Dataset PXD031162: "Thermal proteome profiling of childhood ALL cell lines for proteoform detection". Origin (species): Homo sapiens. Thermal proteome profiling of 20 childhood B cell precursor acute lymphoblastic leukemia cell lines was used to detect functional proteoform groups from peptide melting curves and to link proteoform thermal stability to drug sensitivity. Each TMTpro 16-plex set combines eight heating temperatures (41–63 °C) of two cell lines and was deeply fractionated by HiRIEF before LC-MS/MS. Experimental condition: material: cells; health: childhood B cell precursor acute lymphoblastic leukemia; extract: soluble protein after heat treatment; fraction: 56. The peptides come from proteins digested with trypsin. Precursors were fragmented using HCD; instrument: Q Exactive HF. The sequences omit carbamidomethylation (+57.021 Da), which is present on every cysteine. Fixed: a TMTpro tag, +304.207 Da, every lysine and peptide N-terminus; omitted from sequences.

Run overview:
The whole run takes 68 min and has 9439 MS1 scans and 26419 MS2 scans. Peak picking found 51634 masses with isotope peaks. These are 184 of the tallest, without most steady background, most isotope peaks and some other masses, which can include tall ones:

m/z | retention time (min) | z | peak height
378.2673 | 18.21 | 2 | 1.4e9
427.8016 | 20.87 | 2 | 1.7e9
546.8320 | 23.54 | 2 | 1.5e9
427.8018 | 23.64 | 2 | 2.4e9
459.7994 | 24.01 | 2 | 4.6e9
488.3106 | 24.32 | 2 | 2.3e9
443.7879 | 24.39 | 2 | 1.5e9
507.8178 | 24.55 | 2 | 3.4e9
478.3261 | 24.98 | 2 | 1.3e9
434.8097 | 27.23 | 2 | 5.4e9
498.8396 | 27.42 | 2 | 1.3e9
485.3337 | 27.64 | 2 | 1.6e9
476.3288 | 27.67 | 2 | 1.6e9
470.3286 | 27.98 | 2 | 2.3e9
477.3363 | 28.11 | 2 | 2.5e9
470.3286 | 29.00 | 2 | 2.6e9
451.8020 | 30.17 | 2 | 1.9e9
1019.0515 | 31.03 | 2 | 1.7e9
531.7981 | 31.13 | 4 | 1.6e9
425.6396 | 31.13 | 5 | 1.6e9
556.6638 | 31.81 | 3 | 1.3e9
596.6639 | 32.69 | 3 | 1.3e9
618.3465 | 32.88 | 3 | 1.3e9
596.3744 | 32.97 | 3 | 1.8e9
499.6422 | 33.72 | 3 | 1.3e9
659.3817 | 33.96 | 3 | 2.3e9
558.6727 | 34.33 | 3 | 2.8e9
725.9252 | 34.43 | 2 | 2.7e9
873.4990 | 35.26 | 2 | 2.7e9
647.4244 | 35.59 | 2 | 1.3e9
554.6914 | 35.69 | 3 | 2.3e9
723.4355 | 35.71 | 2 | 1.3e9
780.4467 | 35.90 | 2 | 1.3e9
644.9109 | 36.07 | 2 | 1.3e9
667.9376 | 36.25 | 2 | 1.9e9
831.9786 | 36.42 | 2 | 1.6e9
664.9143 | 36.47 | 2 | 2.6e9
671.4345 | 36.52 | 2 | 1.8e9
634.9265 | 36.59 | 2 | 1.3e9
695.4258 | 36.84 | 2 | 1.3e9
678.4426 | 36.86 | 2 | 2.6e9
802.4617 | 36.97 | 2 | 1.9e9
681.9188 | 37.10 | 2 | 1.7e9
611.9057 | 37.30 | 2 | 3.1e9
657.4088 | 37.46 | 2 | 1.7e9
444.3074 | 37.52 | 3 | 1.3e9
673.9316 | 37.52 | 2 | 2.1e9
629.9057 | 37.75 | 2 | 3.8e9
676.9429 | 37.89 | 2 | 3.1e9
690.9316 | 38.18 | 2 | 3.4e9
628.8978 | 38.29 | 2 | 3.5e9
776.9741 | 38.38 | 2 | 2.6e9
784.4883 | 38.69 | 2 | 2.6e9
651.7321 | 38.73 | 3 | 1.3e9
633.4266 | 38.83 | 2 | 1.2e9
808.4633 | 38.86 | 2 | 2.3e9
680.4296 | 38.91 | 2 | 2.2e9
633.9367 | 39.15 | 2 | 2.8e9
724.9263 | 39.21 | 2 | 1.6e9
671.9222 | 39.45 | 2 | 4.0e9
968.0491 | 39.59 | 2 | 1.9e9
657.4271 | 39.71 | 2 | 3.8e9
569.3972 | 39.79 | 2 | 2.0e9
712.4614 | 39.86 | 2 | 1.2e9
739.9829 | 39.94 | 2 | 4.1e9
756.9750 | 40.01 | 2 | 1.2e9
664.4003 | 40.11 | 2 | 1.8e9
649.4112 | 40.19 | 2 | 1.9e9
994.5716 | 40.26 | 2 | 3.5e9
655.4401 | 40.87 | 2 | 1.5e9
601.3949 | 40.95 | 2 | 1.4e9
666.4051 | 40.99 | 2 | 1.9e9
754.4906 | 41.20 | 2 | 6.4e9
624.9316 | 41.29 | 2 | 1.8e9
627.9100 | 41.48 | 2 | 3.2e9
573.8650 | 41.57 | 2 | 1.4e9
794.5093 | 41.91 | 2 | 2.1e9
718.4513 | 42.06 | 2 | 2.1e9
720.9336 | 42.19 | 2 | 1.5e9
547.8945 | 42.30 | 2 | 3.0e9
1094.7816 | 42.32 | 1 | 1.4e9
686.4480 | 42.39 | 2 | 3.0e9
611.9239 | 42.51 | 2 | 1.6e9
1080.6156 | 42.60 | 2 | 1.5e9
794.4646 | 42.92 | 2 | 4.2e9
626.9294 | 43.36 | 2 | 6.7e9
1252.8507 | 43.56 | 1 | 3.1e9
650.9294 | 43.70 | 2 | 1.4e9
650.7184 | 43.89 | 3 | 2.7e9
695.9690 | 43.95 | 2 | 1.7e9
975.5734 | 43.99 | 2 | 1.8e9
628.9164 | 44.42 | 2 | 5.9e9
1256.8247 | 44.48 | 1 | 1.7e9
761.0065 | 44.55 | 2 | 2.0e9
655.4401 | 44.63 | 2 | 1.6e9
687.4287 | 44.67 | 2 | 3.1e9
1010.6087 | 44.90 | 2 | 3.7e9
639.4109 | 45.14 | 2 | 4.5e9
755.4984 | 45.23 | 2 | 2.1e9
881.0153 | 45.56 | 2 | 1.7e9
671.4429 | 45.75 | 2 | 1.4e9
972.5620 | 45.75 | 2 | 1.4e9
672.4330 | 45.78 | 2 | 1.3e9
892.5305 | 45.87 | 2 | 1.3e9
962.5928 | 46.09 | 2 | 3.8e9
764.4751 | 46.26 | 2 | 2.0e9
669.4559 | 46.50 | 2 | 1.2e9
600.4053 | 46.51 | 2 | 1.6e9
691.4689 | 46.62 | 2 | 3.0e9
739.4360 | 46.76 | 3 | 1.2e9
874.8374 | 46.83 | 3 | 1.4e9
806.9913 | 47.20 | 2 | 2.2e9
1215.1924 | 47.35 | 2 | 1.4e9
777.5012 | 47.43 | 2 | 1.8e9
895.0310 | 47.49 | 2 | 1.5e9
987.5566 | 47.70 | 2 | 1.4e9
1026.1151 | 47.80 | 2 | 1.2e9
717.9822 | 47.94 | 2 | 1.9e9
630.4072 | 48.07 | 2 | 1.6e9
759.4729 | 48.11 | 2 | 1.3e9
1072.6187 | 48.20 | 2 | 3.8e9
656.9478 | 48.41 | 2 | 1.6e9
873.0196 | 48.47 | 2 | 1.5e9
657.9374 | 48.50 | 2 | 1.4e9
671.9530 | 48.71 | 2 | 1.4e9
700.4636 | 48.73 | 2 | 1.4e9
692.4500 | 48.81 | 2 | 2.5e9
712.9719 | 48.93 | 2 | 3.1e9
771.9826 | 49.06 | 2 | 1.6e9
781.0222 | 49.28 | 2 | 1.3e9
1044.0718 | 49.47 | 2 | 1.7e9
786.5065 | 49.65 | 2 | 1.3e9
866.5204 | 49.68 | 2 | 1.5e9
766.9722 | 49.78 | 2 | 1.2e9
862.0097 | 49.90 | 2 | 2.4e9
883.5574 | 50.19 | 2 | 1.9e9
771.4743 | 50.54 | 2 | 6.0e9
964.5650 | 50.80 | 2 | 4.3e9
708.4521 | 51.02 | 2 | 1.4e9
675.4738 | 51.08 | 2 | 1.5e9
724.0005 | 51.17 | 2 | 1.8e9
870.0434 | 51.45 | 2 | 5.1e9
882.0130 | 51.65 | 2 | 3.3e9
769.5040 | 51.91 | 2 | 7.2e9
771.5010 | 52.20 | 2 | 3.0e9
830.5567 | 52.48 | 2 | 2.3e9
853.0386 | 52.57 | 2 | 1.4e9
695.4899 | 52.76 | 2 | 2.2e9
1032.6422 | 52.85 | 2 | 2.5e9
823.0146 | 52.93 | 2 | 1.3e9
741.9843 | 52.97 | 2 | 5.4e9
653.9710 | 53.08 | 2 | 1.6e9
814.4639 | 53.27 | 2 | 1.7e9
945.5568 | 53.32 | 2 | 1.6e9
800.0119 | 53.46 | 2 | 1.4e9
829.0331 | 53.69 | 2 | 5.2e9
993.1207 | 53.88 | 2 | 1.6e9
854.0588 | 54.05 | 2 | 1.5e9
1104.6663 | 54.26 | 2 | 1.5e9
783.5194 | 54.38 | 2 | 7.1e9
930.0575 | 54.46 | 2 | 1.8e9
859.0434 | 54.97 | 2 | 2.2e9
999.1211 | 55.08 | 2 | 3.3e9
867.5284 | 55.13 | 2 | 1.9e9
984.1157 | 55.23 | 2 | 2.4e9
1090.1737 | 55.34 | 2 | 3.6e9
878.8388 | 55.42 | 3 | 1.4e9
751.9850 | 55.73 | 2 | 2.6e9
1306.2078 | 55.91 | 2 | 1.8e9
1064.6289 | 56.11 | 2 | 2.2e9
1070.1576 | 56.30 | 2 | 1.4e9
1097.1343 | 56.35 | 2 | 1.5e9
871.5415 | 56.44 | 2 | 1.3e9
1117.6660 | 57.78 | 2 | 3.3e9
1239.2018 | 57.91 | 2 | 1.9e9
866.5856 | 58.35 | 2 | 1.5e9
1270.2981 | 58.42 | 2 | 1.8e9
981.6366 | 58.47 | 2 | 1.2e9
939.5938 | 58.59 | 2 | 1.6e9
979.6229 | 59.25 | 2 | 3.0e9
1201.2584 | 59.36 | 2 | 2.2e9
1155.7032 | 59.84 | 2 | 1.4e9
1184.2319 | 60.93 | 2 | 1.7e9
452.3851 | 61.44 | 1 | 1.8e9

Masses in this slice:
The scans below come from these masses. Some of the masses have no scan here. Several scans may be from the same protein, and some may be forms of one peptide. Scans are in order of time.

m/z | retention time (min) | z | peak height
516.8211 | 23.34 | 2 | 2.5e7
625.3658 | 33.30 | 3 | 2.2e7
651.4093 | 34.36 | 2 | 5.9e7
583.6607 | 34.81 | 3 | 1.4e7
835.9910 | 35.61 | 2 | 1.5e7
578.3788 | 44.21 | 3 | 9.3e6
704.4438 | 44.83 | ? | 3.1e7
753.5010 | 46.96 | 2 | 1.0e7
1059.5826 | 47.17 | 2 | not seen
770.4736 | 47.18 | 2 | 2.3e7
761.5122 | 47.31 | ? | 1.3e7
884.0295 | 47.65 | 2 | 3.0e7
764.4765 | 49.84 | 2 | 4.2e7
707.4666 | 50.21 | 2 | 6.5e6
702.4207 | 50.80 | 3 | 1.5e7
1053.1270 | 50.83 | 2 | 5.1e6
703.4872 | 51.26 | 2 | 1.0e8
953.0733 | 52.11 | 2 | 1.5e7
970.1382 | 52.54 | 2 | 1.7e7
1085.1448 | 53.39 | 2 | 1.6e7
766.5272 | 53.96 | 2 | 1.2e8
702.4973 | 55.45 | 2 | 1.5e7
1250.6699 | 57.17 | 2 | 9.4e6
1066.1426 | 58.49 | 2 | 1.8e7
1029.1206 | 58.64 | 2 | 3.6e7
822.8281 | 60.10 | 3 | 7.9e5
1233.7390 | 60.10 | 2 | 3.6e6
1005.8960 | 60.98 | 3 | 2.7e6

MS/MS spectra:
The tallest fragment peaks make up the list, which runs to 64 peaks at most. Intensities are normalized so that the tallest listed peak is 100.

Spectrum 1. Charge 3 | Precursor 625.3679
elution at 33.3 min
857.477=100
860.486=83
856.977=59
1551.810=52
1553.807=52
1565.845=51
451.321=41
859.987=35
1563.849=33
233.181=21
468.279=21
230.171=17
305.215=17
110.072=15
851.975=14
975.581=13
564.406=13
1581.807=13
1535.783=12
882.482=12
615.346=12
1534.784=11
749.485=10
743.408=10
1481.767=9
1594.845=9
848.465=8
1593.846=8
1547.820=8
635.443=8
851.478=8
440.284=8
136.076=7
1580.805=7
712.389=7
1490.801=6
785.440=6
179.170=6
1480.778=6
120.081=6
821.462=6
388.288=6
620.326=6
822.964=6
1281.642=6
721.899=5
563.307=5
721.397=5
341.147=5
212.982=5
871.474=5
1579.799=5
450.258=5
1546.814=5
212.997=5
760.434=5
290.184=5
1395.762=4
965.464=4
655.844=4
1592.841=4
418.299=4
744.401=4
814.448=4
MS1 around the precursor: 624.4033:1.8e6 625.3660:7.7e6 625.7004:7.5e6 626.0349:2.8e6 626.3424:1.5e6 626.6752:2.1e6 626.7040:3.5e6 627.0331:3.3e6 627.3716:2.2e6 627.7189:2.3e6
Leading candidate: YFQRPENALK [99%]
Annotated peaks: 120.081 [F immonium], 136.076 [Y immonium], 305.215 [intact tag], 440.284 [a1], 450.258 [b4++], 451.321 [y1], 468.279 [b1], 563.307 [b6++], 564.406 [y2], 615.346 [b2], 620.326 [b7++], 635.443 [y3], 655.844 [b8++], 712.389 [b9++], 743.408 [b3], 749.485 [y4], 882.482 [b4-NH3], 975.581 [y6]

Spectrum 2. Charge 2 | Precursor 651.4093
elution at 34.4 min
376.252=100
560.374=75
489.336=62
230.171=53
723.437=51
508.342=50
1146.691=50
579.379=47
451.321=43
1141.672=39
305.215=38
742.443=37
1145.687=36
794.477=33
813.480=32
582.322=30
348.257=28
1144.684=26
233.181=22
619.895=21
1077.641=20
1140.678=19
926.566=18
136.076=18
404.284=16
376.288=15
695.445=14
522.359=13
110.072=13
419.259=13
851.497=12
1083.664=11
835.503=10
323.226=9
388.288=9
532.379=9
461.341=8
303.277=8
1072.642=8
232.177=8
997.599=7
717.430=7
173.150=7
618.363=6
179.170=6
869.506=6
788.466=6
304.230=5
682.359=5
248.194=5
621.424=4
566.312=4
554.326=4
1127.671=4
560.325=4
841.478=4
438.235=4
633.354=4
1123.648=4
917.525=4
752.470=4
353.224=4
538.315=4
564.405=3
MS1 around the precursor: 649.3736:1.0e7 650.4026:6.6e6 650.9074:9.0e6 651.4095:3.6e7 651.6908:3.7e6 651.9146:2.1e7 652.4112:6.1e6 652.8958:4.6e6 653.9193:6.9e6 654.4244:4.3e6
Leading candidate: ALAFSGK [50%]
Annotated peaks: 305.215 [intact tag], 348.257 [a1], 376.252 [b1], 451.321 [y1], 461.341 [a2], 489.336 [b2], 508.342 [y2], 532.379 [a3], 560.374 [b3], 742.443 [y4], 794.477 [b5], 813.480 [y5], 851.497 [b6], 926.566 [y6]

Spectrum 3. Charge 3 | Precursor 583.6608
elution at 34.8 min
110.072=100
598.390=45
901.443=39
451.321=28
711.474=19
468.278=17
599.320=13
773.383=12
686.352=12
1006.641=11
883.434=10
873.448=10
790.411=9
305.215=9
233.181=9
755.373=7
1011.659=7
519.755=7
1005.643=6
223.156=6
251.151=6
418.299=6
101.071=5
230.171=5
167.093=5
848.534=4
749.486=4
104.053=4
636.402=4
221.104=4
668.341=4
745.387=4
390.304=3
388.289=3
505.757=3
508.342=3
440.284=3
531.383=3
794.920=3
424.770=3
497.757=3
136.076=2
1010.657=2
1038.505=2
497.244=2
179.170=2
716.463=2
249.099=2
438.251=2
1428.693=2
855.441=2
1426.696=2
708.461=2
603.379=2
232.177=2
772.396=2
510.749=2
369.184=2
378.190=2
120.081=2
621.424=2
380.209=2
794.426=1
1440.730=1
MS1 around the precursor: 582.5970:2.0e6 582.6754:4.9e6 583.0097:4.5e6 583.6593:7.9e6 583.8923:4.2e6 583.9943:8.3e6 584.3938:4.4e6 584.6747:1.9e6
Leading candidate: YMSSQHLFK [99%]
Annotated peaks: 101.071 [Q immonium], 104.053 [M immonium], 110.072 [H immonium], 120.081 [F immonium], 136.076 [Y immonium], 223.156 [internal HL-CO], 251.151 [internal HL], 305.215 [intact tag], 424.770 [y4++], 440.284 [a1], 451.321 [y1], 468.278 [b1], 510.749 [b6-H2O++], 519.755 [b6++], 598.390 [y2], 599.320 [b2], 668.341 [b3-H2O], 686.352 [b3], 711.474 [y3], 745.387 [a4], 755.373 [b4-H2O], 773.383 [b4], 848.534 [y4], 873.448 [a5], 883.434 [b5-H2O], 901.443 [b5], 1038.505 [b6]

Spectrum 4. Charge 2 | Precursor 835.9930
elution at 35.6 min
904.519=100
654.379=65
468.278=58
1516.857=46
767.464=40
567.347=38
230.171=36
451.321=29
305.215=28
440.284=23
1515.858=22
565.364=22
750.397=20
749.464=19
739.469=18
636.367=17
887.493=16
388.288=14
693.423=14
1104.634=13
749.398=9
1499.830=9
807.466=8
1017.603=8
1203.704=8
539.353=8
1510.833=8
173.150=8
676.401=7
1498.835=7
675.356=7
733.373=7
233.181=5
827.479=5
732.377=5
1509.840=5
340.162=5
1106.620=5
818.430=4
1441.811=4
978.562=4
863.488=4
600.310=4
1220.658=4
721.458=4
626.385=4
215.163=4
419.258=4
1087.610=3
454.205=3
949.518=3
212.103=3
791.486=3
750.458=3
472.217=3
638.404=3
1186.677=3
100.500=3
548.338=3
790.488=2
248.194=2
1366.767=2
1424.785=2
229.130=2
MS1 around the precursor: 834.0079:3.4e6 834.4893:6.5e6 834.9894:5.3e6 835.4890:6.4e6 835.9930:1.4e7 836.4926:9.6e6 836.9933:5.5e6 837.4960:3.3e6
Leading candidate: YVSLPNQNK [99%]
Annotated peaks: 212.103 [internal PN], 305.215 [intact tag], 340.162 [internal PNQ], 440.284 [a1], 451.321 [y1], 454.205 [internal PNQN], 468.278 [b1], 539.353 [a2], 548.338 [y2-NH3], 565.364 [y2], 567.347 [b2], 626.385 [a3], 636.367 [b3-H2O], 654.379 [b3], 676.401 [y3-NH3], 693.423 [y3], 739.469 [a4], 767.464 [b4], 807.466 [y4], 827.479 [p-NH3++], 887.493 [y5-NH3], 904.519 [y5], 978.562 [b6], 1017.603 [y6], 1087.610 [y7-NH3], 1104.634 [y7], 1106.620 [b7], 1186.677 [y8-NH3], 1203.704 [y8], 1220.658 [b8]

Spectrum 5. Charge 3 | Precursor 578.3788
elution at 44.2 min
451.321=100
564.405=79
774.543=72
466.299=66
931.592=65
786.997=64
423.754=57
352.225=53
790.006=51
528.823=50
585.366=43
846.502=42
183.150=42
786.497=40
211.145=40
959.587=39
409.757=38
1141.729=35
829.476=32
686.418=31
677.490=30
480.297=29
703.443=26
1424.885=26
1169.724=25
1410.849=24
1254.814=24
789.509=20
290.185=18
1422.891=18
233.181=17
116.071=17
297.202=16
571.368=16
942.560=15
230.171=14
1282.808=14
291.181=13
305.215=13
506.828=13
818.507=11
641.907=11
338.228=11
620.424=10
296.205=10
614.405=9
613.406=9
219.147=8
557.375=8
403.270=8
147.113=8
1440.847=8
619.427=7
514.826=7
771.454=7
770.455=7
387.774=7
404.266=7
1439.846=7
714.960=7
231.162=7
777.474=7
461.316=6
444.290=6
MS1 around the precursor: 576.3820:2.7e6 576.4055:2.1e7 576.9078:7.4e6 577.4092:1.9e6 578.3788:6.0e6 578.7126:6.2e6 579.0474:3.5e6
Leading candidate: RLEE[+14.0157]IPLIK [90%]
Annotated peaks: 183.150 [internal IP-CO], 211.145 [internal IP], 231.162 [b1++], 305.215 [intact tag], 352.225 [b3++], 387.774 [y4++], 423.754 [b4++], 451.321 [y1], 461.316 [b1], 480.297 [b5++], 528.823 [b6++], 557.375 [b2-NH3], 564.405 [y2], 571.368 [y7-H2O++], 585.366 [b7++], 641.907 [b8++], 677.490 [y3], 686.418 [b3-NH3], 703.443 [b3], 774.543 [y4], 818.507 [a4], 829.476 [b4-NH3], 846.502 [b4], 931.592 [a5], 942.560 [b5-NH3], 959.587 [b5], 1141.729 [a7], 1169.724 [b7], 1254.814 [a8], 1282.808 [b8]

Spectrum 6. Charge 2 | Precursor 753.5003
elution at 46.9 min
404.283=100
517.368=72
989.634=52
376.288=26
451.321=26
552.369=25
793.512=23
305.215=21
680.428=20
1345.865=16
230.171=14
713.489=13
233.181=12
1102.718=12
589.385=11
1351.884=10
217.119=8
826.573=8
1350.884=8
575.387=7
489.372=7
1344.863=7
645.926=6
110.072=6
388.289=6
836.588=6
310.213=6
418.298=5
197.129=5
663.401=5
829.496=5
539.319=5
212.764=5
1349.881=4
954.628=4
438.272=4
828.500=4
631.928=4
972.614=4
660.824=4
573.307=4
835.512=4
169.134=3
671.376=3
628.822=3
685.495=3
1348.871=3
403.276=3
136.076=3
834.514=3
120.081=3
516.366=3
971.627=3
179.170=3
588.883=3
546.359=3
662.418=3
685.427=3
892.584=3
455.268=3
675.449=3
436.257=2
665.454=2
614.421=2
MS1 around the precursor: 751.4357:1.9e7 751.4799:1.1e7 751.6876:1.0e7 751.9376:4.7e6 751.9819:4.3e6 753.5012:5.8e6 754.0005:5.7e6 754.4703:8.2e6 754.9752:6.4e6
Leading candidate: VIPVLQTK [99%]
Annotated peaks: 169.134 [internal PV-CO], 197.129 [internal PV], 305.215 [intact tag], 310.213 [internal IPV], 376.288 [a1], 404.283 [b1], 438.272 [internal PVLQ], 451.321 [y1], 489.372 [a2], 517.368 [b2], 539.319 [internal PVLQT], 552.369 [y2], 614.421 [b3], 662.418 [y3-H2O], 663.401 [y3-NH3], 680.428 [y3], 685.495 [a4], 713.489 [b4], 793.512 [y4], 826.573 [b5], 892.584 [y5], 954.628 [b6], 971.627 [y6-H2O], 972.614 [y6-NH3], 989.634 [y6], 1102.718 [y7]

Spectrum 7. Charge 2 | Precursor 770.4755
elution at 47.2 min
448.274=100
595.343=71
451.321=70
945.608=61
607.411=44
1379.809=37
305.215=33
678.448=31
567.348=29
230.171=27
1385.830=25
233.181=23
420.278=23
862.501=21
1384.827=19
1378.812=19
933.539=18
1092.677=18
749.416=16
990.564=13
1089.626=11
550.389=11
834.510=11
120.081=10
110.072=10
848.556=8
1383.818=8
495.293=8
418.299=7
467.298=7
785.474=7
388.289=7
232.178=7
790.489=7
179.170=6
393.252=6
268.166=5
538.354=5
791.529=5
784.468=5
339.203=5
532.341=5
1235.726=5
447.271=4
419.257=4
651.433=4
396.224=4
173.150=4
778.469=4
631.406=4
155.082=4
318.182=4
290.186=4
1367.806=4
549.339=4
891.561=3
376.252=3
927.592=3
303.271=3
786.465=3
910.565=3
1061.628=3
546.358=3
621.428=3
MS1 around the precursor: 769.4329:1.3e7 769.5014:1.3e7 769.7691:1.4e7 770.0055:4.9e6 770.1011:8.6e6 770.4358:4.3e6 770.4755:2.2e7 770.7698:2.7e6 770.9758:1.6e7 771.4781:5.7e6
Leading candidate: E[+14.0157]FPGLAGVK [90%]
Annotated peaks: 120.081 [F immonium], 155.082 [internal PG], 268.166 [internal PGL], 305.215 [intact tag], 339.203 [internal PGLA], 396.224 [internal PGLAG], 420.278 [a1], 448.274 [b1], 451.321 [y1], 495.293 [internal PGLAGV], 550.389 [y2], 567.348 [a2], 595.343 [b2], 607.411 [y3], 678.448 [y4], 749.416 [b4], 791.529 [y5], 834.510 [a5], 848.556 [y6], 862.501 [b5], 933.539 [b6], 945.608 [y7], 990.564 [b7], 1061.628 [a8], 1089.626 [b8], 1092.677 [y8]

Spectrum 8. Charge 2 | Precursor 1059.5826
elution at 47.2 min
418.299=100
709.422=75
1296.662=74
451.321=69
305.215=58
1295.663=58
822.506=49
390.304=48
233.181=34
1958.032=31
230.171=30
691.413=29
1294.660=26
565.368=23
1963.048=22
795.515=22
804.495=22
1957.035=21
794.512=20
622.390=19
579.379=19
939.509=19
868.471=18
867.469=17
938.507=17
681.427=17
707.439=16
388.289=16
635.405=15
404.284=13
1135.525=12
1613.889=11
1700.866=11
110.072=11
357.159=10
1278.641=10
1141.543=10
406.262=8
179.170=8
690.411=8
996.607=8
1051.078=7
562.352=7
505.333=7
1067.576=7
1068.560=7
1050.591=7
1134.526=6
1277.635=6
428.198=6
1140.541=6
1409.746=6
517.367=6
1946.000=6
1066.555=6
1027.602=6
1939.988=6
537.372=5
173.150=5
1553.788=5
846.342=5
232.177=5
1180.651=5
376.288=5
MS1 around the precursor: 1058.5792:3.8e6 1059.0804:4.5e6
Leading candidate: IFGSIPMQACQQK isolated at M+2 [99%]
Annotated peaks: 305.215 [intact tag], 357.159 [internal PMQ], 390.304 [a1], 418.299 [b1], 428.198 [internal PMQA], 451.321 [y1], 537.372 [a2], 562.352 [y2-NH3], 565.368 [b2], 579.379 [y2], 622.390 [b3], 681.427 [a4], 690.411 [y3-NH3], 691.413 [b4-H2O], 707.439 [y3], 709.422 [b4], 794.512 [a5], 795.515 [a5 isotope], 804.495 [b5-H2O], 822.506 [b5], 867.469 [y4], 868.471 [y4 isotope], 938.507 [y5], 939.509 [y5 isotope], 1050.591 [b7], 1277.635 [y8-NH3], 1278.641 [y8-NH3 isotope], 1294.660 [y8], 1295.663 [y8 isotope], 1296.662 [y8 2nd isotope]

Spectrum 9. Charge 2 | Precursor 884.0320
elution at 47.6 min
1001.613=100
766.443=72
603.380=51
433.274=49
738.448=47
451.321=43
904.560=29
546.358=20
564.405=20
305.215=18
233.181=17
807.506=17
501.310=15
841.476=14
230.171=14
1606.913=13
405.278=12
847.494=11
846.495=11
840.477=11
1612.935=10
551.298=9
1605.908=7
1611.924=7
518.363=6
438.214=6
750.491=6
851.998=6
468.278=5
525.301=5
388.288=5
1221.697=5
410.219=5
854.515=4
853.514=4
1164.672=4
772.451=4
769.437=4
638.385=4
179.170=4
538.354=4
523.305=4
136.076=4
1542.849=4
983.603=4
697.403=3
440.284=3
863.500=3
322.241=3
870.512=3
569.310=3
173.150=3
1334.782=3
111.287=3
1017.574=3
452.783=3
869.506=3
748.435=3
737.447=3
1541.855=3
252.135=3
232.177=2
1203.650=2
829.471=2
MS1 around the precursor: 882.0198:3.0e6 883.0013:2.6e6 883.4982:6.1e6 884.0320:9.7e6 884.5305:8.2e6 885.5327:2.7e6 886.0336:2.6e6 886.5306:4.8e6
Leading candidate: QLGYPPGWLK [99%]
Annotated peaks: 136.076 [Y immonium], 252.135 [internal PPG], 305.215 [intact tag], 405.278 [a1], 433.274 [b1], 438.214 [internal PPGW], 451.321 [y1], 452.783 [y5++], 501.310 [y6++], 518.363 [a2], 546.358 [b2], 551.298 [internal PPGWL], 564.405 [y2], 603.380 [b3], 738.448 [a4], 748.435 [b4-H2O], 750.491 [y3], 766.443 [b4], 807.506 [y4], 863.500 [b5], 904.560 [y5], 1001.613 [y6], 1017.574 [b7], 1164.672 [y7], 1203.650 [b8], 1221.697 [y8], 1334.782 [y9]

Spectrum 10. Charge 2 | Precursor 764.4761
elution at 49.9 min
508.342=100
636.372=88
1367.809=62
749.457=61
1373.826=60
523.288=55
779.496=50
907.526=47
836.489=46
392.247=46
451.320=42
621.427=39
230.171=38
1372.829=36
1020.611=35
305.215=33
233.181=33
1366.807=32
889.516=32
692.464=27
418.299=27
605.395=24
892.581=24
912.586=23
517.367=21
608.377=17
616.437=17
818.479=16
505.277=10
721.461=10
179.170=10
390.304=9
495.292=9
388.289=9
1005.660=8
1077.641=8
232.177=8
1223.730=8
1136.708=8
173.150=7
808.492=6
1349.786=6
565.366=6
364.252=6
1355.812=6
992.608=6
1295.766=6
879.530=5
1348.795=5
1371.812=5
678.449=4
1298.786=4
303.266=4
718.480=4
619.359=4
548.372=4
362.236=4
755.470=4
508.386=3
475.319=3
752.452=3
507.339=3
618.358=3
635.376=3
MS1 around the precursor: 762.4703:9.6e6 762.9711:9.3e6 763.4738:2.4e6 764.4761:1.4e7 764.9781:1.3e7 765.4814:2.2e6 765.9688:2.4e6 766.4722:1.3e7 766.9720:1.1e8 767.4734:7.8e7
Leading candidate: SMLLSAIGK [99%]
Annotated peaks: 305.215 [intact tag], 364.252 [a1], 392.247 [b1], 451.320 [y1], 495.292 [a2], 505.277 [b2-H2O], 508.342 [y2], 523.288 [b2], 608.377 [a3], 618.358 [b3-H2O], 621.427 [y3], 636.372 [b3], 692.464 [y4], 721.461 [a4], 749.457 [b4], 755.470 [p-H2O++], 779.496 [y5], 808.492 [a5], 818.479 [b5-H2O], 836.489 [b5], 879.530 [a6], 889.516 [b6-H2O], 892.581 [y6], 907.526 [b6], 1005.660 [y7], 1020.611 [b7], 1077.641 [b8], 1136.708 [y8]

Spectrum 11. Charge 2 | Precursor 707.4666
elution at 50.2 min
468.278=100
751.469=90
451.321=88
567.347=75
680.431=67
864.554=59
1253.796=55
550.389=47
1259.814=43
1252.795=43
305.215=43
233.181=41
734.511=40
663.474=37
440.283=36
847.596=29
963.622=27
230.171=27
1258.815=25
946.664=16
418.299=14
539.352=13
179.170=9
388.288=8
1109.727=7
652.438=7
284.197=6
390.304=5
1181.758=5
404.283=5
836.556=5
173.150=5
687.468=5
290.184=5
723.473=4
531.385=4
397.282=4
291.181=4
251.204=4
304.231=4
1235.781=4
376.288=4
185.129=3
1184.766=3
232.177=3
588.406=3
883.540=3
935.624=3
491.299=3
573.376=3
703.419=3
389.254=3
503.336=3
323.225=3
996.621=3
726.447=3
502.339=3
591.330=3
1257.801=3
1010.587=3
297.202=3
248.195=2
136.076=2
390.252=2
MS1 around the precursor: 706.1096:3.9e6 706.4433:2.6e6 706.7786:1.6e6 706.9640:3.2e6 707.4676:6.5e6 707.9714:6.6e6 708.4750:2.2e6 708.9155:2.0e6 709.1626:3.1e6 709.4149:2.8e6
Leading candidate: YVLALVK [90%]
Annotated peaks: 136.076 [Y immonium], 185.129 [internal LA], 284.197 [internal VLA], 305.215 [intact tag], 397.282 [internal VLAL], 440.283 [a1], 451.321 [y1], 468.278 [b1], 539.352 [a2], 550.389 [y2], 567.347 [b2], 652.438 [a3], 663.474 [y3], 680.431 [b3], 723.473 [a4], 734.511 [y4], 751.469 [b4], 836.556 [a5], 847.596 [y5], 864.554 [b5], 935.624 [a6], 946.664 [y6], 963.622 [b6]

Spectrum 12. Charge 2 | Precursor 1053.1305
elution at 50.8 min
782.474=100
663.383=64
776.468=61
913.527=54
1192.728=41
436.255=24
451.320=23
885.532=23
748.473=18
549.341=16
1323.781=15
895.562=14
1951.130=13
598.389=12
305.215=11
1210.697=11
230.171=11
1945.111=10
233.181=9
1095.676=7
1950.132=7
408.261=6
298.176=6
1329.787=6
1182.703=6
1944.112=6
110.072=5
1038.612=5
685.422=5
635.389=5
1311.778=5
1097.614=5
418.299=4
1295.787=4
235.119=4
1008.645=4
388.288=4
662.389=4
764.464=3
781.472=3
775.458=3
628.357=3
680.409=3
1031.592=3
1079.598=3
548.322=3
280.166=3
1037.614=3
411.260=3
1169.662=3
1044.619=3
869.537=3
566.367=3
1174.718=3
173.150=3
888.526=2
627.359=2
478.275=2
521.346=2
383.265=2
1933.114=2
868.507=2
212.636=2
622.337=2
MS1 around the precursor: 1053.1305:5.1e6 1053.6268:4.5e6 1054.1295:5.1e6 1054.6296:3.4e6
Leading candidate: MLNIHPSLLPSFK [99%]
Annotated peaks: 110.072 [H immonium], 235.119 [internal HP], 280.166 [internal PSL-H2O], 298.176 [internal PSL], 305.215 [intact tag], 408.261 [a1], 411.260 [internal PSLL], 436.255 [b1], 451.320 [y1], 478.275 [internal LNIH], 521.346 [a2], 549.341 [b2], 598.389 [y2], 635.389 [a3], 662.389 [b9++], 663.383 [b3], 685.422 [y3], 748.473 [a4], 764.464 [y4-H2O], 776.468 [b4], 782.474 [y4], 885.532 [a5], 895.562 [y5], 913.527 [b5], 1008.645 [y6], 1044.619 [p-NH3++], 1079.598 [b7-H2O], 1095.676 [y7], 1097.614 [b7], 1174.718 [y8-H2O], 1182.703 [a8], 1192.728 [y8], 1210.697 [b8], 1295.787 [a9], 1311.778 [y9-H2O], 1323.781 [b9], 1329.787 [y9]

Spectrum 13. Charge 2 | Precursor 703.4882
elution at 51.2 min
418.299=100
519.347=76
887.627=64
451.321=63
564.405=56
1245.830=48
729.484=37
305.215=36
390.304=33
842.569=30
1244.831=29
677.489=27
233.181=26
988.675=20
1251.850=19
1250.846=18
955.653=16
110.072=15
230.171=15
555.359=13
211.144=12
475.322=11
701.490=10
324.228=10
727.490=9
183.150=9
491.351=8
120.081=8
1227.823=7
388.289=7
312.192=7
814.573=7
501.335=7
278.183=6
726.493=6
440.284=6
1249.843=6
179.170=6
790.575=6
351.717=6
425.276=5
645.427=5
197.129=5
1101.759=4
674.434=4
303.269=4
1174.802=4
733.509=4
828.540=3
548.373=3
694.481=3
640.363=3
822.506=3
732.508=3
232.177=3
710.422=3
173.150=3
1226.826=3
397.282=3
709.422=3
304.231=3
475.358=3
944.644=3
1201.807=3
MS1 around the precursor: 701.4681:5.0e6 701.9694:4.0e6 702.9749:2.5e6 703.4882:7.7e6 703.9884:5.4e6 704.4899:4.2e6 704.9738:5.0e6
Leading candidate: LTPLILK [98%]
Annotated peaks: 183.150 [internal PL-CO], 211.144 [internal PL], 305.215 [intact tag], 312.192 [internal TPL], 324.228 [internal PLI], 390.304 [a1], 418.299 [b1], 425.276 [internal TPLI], 451.321 [y1], 491.351 [a2], 501.335 [b2-H2O], 519.347 [b2], 564.405 [y2], 677.489 [y3], 694.481 [p-H2O++], 701.490 [a4], 729.484 [b4], 790.575 [y4], 814.573 [a5], 842.569 [b5], 887.627 [y5], 955.653 [b6], 988.675 [y6]

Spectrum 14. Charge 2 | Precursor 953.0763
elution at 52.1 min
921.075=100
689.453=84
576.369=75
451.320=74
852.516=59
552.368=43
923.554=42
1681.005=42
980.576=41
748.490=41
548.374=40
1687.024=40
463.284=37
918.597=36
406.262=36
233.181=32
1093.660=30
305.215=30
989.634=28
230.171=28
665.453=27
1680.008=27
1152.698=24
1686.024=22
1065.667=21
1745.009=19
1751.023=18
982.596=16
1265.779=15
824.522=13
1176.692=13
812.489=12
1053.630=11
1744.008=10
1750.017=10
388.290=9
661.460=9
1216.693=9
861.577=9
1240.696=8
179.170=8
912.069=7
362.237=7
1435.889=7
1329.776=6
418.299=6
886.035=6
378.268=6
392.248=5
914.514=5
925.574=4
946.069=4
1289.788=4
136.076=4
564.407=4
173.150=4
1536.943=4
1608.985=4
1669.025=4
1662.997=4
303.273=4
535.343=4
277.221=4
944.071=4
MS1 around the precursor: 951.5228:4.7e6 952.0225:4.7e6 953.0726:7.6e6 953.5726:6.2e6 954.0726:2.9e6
Leading candidate: TGILYAGIM[+15.9949]LTK [99%]
Annotated peaks: 136.076 [Y immonium], 305.215 [intact tag], 378.268 [a1], 406.262 [b1], 451.320 [y1], 463.284 [b2], 535.343 [y2-NH3], 548.374 [a3], 552.368 [y2], 576.369 [b3], 661.460 [a4], 665.453 [y3], 689.453 [b4], 748.490 [y4-CH4SO], 812.489 [y4], 824.522 [a5], 852.516 [b5], 861.577 [y5-CH4SO], 918.597 [y6-CH4SO], 921.075 [p-CH4SO++], 923.554 [b6], 925.574 [y5], 944.071 [p-H2O++], 980.576 [b7], 982.596 [y6], 989.634 [y7-CH4SO], 1053.630 [y7], 1065.667 [a8], 1093.660 [b8], 1152.698 [y8-CH4SO], 1176.692 [b9-CH4SO], 1216.693 [y8], 1240.696 [b9], 1265.779 [y9-CH4SO], 1289.788 [b10-CH4SO], 1329.776 [y9], 1435.889 [y11-CH4SO]

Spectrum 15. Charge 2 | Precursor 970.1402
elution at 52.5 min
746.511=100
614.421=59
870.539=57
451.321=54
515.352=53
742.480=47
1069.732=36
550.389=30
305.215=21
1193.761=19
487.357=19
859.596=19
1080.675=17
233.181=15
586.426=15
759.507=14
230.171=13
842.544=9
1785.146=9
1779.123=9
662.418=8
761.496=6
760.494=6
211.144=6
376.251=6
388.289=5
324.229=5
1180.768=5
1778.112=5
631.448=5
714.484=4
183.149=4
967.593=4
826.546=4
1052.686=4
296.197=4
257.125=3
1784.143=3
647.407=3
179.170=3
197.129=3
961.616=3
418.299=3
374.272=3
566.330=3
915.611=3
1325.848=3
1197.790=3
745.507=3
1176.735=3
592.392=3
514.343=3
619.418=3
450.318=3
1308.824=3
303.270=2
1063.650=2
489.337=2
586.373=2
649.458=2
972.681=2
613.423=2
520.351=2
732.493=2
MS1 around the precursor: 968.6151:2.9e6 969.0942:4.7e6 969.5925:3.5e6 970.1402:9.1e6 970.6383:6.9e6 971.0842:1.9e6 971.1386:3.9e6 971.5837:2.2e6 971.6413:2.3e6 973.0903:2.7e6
Leading candidate: PLVQQPILPVVK [99%]
Annotated peaks: 183.149 [internal PI-CO], 197.129 [internal PV], 211.144 [internal PI], 257.125 [internal QQ], 296.197 [internal PVV], 305.215 [intact tag], 324.229 [internal PIL], 374.272 [a1], 451.321 [y1], 487.357 [a2], 515.352 [b2], 520.351 [internal PILPV], 550.389 [y2], 586.426 [a3], 614.421 [b3], 619.418 [internal PILPVV], 631.448 [y3-H2O], 649.458 [y3], 714.484 [a4], 742.480 [b4], 746.511 [y4], 842.544 [a5], 859.596 [y5], 870.539 [b5], 961.616 [p-NH3++], 967.593 [b6], 972.681 [y6], 1052.686 [a7], 1063.650 [b7-NH3], 1069.732 [y7], 1080.675 [b7], 1176.735 [b8-NH3], 1180.768 [y8-NH3], 1193.761 [b8], 1197.790 [y8], 1308.824 [y9-NH3], 1325.848 [y9]

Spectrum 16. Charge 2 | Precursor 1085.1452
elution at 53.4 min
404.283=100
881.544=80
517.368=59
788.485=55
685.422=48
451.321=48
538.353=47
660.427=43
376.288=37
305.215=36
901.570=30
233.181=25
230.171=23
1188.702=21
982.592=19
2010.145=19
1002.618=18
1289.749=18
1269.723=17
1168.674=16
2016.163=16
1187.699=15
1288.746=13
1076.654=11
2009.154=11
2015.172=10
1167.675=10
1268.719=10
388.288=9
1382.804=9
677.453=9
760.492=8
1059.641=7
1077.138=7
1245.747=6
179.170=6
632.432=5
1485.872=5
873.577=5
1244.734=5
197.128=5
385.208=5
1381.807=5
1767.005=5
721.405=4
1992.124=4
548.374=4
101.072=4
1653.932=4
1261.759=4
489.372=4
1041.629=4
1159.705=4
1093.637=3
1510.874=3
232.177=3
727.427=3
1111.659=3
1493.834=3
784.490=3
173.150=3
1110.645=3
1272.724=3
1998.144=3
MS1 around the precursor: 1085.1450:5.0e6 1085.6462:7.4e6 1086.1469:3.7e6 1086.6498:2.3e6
Leading candidate: VLE[+14.0157]QLTGQTPVFSK [90%]
Annotated peaks: 101.072 [Q immonium], 197.128 [internal PV], 305.215 [intact tag], 376.288 [a1], 385.208 [internal LE[+14.0157]Q], 404.283 [b1], 451.321 [y1], 489.372 [a2], 517.368 [b2], 538.353 [y2], 632.432 [a3], 660.427 [b3], 685.422 [y3], 760.492 [a4], 784.490 [y4], 788.485 [b4], 873.577 [a5], 881.544 [y5], 901.570 [b5], 982.592 [y6], 1002.618 [b6], 1041.629 [b7-H2O], 1059.641 [b7], 1110.645 [y7], 1159.705 [a8], 1167.675 [y8], 1187.699 [b8], 1188.702 [b8 isotope], 1268.719 [y9], 1288.746 [b9], 1289.749 [b9 isotope], 1381.807 [y10]

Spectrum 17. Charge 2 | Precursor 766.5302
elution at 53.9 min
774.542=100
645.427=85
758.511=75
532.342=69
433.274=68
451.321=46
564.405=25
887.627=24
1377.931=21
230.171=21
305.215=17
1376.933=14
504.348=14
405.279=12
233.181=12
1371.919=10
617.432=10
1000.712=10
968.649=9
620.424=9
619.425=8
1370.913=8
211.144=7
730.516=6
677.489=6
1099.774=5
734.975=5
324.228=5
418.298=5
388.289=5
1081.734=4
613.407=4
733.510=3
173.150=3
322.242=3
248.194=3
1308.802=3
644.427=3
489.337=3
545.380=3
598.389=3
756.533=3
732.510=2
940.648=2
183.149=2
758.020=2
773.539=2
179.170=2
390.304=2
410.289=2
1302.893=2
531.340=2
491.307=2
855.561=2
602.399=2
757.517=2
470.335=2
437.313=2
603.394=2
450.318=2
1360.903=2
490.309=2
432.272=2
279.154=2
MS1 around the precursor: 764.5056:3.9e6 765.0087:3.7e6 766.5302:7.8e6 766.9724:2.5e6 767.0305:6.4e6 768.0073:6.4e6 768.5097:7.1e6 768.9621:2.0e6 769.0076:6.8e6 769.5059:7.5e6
Leading candidate: QVILPLLK [99%]
Annotated peaks: 183.149 [internal LP-CO], 211.144 [internal LP], 305.215 [intact tag], 324.228 [internal ILP], 405.279 [a1], 433.274 [b1], 437.313 [internal ILPL], 451.321 [y1], 504.348 [a2], 532.342 [b2], 564.405 [y2], 617.432 [a3], 645.427 [b3], 677.489 [y3], 730.516 [a4], 756.533 [y4-H2O], 757.517 [p-H2O++], 758.020 [p-NH3++], 758.511 [b4], 774.542 [y4], 855.561 [b5], 887.627 [y5], 940.648 [a6], 968.649 [b6], 1000.712 [y6], 1081.734 [b7], 1099.774 [y7]

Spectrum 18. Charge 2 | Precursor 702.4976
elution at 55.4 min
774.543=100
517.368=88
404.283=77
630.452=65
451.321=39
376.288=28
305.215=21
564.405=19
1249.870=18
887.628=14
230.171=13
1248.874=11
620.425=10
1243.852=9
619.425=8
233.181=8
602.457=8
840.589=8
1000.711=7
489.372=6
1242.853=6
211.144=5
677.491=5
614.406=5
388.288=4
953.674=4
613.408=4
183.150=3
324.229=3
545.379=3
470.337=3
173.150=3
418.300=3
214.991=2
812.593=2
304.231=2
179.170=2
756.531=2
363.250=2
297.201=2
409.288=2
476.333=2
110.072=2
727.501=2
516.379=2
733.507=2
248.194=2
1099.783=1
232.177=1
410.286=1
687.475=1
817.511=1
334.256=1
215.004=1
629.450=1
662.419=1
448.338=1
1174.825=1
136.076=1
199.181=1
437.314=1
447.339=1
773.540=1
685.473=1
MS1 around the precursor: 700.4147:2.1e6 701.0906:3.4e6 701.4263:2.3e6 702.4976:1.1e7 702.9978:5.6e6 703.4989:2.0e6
Relative to scan 17, this peptide measures about 128.07 Da lighter. Recurring here: scan 17's y1, y2, y3, y4, y5 and y6. Shifted by that mass: that scan's b2 to 404.283 (b1 here), b3 to 517.368 (b2 here), b4 to 630.452 (b3 here), b5 to 727.501 (b4 here), b6 to 840.589 (b5 here).
Leading candidate: VILPLLK [85%]
Annotated peaks: 183.150 [internal LP-CO], 211.144 [internal LP], 305.215 [intact tag], 324.229 [internal ILP], 376.288 [a1], 404.283 [b1], 437.314 [internal ILPL], 451.321 [y1], 489.372 [a2], 517.368 [b2], 564.405 [y2], 602.457 [a3], 630.452 [b3], 677.491 [y3], 727.501 [b4], 756.531 [y4-H2O], 774.543 [y4], 812.593 [a5], 840.589 [b5], 887.628 [y5], 953.674 [b6], 1000.711 [y6]

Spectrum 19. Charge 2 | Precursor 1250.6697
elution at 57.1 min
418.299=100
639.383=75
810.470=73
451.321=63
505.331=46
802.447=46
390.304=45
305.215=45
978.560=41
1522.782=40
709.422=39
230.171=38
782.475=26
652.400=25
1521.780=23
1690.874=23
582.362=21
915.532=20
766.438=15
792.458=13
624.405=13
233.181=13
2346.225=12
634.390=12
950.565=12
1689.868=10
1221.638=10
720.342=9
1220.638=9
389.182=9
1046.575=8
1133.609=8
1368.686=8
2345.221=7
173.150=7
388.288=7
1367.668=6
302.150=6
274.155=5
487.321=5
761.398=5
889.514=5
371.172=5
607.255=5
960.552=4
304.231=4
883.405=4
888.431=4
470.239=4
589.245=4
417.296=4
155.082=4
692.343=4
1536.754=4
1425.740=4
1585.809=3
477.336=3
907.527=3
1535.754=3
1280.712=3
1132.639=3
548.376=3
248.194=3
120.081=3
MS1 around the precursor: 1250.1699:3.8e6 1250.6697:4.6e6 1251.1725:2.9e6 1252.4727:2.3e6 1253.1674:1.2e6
Leading candidate: ISFGTPAPGFSSMLYGMK isolated at M+1 [99%]
Annotated peaks: 120.081 [F immonium], 155.082 [internal PG], 302.150 [internal PGF], 305.215 [intact tag], 389.182 [internal PGFS], 390.304 [a1], 418.299 [b1], 451.321 [y1], 470.239 [internal PAPGF], 477.336 [a2], 487.321 [b2-H2O], 505.331 [b2], 582.362 [y2], 607.255 [internal PGFSSM], 624.405 [a3], 634.390 [b3-H2O], 639.383 [y3], 652.400 [b3], 709.422 [b4], 761.398 [y11++], 782.475 [a5], 792.458 [b5-H2O], 802.447 [y4], 810.470 [b5], 889.514 [b6-H2O], 907.527 [b6], 915.532 [y5], 950.565 [a7], 960.552 [b7-H2O], 978.560 [b7], 1046.575 [y6], 1132.639 [b9], 1133.609 [y7], 1220.638 [y8], 1221.638 [y8 isotope], 1521.780 [y11], 1522.782 [y11 isotope], 1689.868 [y13], 1690.874 [y13 isotope]

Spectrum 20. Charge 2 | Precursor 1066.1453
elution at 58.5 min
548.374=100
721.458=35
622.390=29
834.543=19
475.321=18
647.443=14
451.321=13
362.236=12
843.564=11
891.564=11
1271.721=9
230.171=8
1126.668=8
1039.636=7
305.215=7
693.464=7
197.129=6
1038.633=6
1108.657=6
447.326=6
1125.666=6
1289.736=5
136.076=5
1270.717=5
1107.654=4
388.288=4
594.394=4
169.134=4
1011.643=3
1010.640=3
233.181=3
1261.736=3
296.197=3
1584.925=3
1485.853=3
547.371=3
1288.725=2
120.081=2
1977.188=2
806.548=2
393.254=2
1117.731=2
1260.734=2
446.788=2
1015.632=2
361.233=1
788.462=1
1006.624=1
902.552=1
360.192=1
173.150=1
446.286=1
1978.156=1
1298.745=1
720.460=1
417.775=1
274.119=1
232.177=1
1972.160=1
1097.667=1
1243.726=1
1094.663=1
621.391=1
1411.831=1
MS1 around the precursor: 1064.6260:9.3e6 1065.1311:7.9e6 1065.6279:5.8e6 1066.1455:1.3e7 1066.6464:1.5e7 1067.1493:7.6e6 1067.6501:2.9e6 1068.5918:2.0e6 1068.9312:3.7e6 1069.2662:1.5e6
Leading candidate: GIFVIGFSYPVVPK [99%]
Annotated peaks: 120.081 [F immonium], 136.076 [Y immonium], 169.134 [internal PV-CO], 197.129 [internal PV], 296.197 [internal PVV], 305.215 [intact tag], 360.192 [internal YPV], 362.236 [b1], 447.326 [a2], 451.321 [y1], 475.321 [b2], 548.374 [y2], 594.394 [a3], 622.390 [b3], 647.443 [y3], 693.464 [a4], 721.458 [b4], 806.548 [a5], 834.543 [b5], 843.564 [y5], 891.564 [b6], 1006.624 [y6], 1010.640 [a7], 1011.643 [a7 isotope], 1038.633 [b7], 1039.636 [b7 isotope], 1097.667 [a8], 1107.654 [b8-H2O], 1125.666 [b8], 1126.668 [b8 isotope], 1260.734 [a9], 1270.717 [b9-H2O], 1288.725 [b9]

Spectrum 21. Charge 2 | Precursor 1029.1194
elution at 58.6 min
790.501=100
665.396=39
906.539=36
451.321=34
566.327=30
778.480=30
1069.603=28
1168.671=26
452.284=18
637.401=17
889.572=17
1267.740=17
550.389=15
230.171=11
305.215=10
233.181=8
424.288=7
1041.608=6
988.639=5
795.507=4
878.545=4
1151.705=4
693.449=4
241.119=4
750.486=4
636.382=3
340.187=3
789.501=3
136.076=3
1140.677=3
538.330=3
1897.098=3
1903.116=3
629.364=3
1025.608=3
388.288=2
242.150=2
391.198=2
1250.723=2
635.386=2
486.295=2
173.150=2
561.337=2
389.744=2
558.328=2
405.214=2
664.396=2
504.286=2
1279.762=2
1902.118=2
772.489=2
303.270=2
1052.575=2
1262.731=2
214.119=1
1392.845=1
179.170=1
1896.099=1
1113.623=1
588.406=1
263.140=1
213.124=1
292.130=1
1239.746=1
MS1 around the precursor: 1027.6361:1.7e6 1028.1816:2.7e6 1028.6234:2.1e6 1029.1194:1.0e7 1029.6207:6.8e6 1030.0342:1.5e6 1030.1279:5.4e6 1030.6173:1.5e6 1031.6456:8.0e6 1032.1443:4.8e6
Leading candidate: FNVLQYVVPE[+14.0157]VK [90%]
Annotated peaks: 136.076 [Y immonium], 213.124 [internal PE[+14.0157]-CO], 214.119 [internal NV], 241.119 [internal PE[+14.0157]], 242.150 [internal LQ], 263.140 [internal YV], 292.130 [internal QY], 305.215 [intact tag], 340.187 [internal VPE[+14.0157]], 391.198 [internal QYV], 405.214 [internal LQY], 424.288 [a1], 451.321 [y1], 452.284 [b1], 504.286 [internal VLQY], 538.330 [a2], 550.389 [y2], 566.327 [b2], 637.401 [a3], 665.396 [b3], 693.449 [y3], 750.486 [a4], 772.489 [y4-H2O], 778.480 [b4], 790.501 [y4], 878.545 [a5], 889.572 [y5], 906.539 [b5], 988.639 [y6], 1041.608 [a6], 1052.575 [b6-NH3], 1069.603 [b6], 1140.677 [a7], 1151.705 [y7], 1168.671 [b7], 1239.746 [a8], 1250.723 [b8-NH3], 1262.731 [y8-NH3], 1267.740 [b8], 1279.762 [y8], 1392.845 [y9]

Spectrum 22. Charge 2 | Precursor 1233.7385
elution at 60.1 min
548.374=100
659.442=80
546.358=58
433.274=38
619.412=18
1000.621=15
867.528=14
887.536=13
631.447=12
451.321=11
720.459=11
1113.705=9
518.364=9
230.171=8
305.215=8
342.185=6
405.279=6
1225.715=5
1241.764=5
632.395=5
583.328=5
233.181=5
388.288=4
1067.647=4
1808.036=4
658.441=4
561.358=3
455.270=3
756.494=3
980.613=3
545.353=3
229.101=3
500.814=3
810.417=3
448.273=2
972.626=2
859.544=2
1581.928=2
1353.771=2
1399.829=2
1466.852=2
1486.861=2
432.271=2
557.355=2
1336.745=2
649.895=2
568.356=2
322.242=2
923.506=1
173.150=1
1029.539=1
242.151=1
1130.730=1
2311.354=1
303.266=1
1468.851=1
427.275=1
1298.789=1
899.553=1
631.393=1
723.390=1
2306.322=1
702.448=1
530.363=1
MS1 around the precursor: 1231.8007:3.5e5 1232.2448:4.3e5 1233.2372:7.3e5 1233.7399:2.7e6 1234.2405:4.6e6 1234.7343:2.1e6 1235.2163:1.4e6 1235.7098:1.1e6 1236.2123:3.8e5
Leading candidate: QLLPMLLQGTSIFTAPK [99%]
Annotated peaks: 229.101 [internal PM], 242.151 [internal LQ], 305.215 [intact tag], 342.185 [internal LPM], 405.279 [a1], 433.274 [b1], 451.321 [y1], 455.270 [internal LLPM], 518.364 [a2], 530.363 [y2-H2O], 546.358 [b2], 548.374 [y2], 583.328 [internal PMLLQ], 619.412 [y3], 631.447 [a3], 659.442 [b3], 702.448 [y4-H2O], 720.459 [y4], 756.494 [b4], 859.544 [a5], 867.528 [y5], 887.536 [b5], 972.626 [a6], 980.613 [y6], 1000.621 [b6], 1067.647 [y7], 1113.705 [b7], 1225.715 [y9], 1241.764 [b8], 1298.789 [b9], 1336.745 [y10-NH3], 1353.771 [y10], 1399.829 [b10], 1466.852 [y11], 1468.851 [b11-H2O], 1486.861 [b11], 1581.928 [b12-H2O], 1808.036 [y14]

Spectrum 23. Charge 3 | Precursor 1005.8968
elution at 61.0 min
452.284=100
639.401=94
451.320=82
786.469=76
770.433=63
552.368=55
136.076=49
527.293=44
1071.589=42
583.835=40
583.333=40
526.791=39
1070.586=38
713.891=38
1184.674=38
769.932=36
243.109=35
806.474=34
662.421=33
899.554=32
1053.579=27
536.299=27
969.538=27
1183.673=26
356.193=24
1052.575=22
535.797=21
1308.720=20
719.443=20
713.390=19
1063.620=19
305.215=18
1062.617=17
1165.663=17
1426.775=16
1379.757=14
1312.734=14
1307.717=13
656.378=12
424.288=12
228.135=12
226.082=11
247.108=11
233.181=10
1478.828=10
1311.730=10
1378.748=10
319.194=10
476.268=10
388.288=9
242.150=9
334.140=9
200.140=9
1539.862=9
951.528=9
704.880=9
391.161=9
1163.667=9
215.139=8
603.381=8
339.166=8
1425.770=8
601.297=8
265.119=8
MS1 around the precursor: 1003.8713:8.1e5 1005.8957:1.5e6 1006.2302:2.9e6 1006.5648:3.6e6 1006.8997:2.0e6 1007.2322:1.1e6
Leading candidate: FPLGSYTIQNIVAGSTYLFSTK [99%]
Annotated peaks: 136.076 [Y immonium], 200.140 [internal NI-CO], 215.139 [internal TI], 228.135 [internal NI], 242.150 [internal IQ], 243.109 [internal QN], 247.108 [internal YT-H2O], 265.119 [internal YT], 305.215 [intact tag], 356.193 [internal IQN], 424.288 [a1], 451.320 [y1], 452.284 [b1], 552.368 [y2], 639.401 [y3], 662.421 [b3], 719.443 [b4], 786.469 [y4], 806.474 [b5], 899.554 [y5], 951.528 [b6-H2O], 969.538 [b6], 1052.575 [b7-H2O], 1053.579 [b7-H2O isotope], 1062.617 [y6], 1063.620 [y6 isotope], 1070.586 [b7], 1071.589 [b7 isotope], 1163.667 [y7], 1165.663 [b8-H2O], 1183.673 [b8], 1184.674 [b8 isotope], 1307.717 [y9], 1308.720 [y9 isotope], 1311.730 [b9], 1312.734 [b9 isotope], 1378.748 [y10], 1379.757 [y10 isotope], 1425.770 [b10]

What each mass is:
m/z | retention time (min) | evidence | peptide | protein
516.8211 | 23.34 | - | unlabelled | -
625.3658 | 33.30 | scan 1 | YFQRPENALK | EIF3A
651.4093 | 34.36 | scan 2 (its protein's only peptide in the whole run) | ALAFSGK (only a guess) | DCAF12L2, if the peptide is right (rests on one peptide)
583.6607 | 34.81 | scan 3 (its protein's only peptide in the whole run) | YMSSQHLFK | ARFGEF2 (rests on one peptide)
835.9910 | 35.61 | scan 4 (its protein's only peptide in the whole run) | YVSLPNQNK | ABHD4 (rests on one peptide)
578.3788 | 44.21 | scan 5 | RLEE[+14.0157]IPLIK | EIF3A
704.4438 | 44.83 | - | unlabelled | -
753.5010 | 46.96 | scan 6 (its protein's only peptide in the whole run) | VIPVLQTK | S100PBP (rests on one peptide)
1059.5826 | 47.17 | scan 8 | IFGSIPMQACQQK isolated at M+2 | ZCCHC8
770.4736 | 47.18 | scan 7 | E[+14.0157]FPGLAGVK | TXNDC5
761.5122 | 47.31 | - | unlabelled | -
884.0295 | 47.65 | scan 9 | QLGYPPGWLK | ZCCHC8
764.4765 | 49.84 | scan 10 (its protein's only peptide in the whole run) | SMLLSAIGK | ABCF2 (rests on one peptide)
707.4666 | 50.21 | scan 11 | YVLALVK | RBM26
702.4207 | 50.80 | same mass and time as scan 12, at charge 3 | MLNIHPSLLPSFK | GART
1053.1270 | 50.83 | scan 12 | MLNIHPSLLPSFK | GART
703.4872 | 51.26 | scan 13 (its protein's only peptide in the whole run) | LTPLILK | LBR (rests on one peptide)
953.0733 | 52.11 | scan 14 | TGILYAGIM[+15.9949]LTK | GART
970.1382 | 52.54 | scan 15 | PLVQQPILPVVK | RBM26
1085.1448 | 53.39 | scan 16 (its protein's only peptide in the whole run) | VLE[+14.0157]QLTGQTPVFSK | RPL11 (rests on one peptide)
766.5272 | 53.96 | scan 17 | QVILPLLK | GART
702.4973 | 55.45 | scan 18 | VILPLLK | GART (or a close relative)
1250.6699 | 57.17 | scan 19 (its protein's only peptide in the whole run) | ISFGTPAPGFSSMLYGMK isolated at M+1 | MOV10 (rests on one peptide)
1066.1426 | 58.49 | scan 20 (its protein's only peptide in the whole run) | GIFVIGFSYPVVPK | GCAT (rests on one peptide)
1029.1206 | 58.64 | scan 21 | FNVLQYVVPE[+14.0157]VK | EIF3A
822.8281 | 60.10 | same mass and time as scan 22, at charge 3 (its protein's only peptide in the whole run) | QLLPMLLQGTSIFTAPK | MOV10 (rests on one peptide)
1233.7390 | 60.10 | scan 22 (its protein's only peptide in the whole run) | QLLPMLLQGTSIFTAPK | MOV10 (rests on one peptide)
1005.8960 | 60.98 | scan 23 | FPLGSYTIQNIVAGSTYLFSTK | LNPEP

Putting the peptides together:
- Scans 1, 5 and 21: 3 peptides of Eukaryotic translation initiation factor 3 subunit A (EIF3A, Q14152). These scans cover residues 4-13, 377-388 and 703-711 of its 1382 residues.
- Scans 8 and 9: 2 peptides of Zinc finger CCHC domain-containing protein 8 (ZCCHC8, Q6NZY4). These scans cover residues 315-324 and 384-396 of its 707 residues.
- Scans 11 and 15: 2 peptides of RNA-binding protein 26 (RBM26, Q5T8P6). These scans cover residues 35-41 and 622-633 of its 1007 residues.
- Scans 12, 14, 17 and 18: 4 peptides of Trifunctional purine biosynthetic protein adenosine-3 (GART, P22102). These scans cover residues 270-281, 299-306 and 911-923 of its 1010 residues. 1 of the peptides could also come from a close relative.
- Scans 19 and 22: 2 peptides of Helicase MOV-10 (MOV10, Q9HCE1). These scans cover residues 45-62 and 302-318 of its 1003 residues.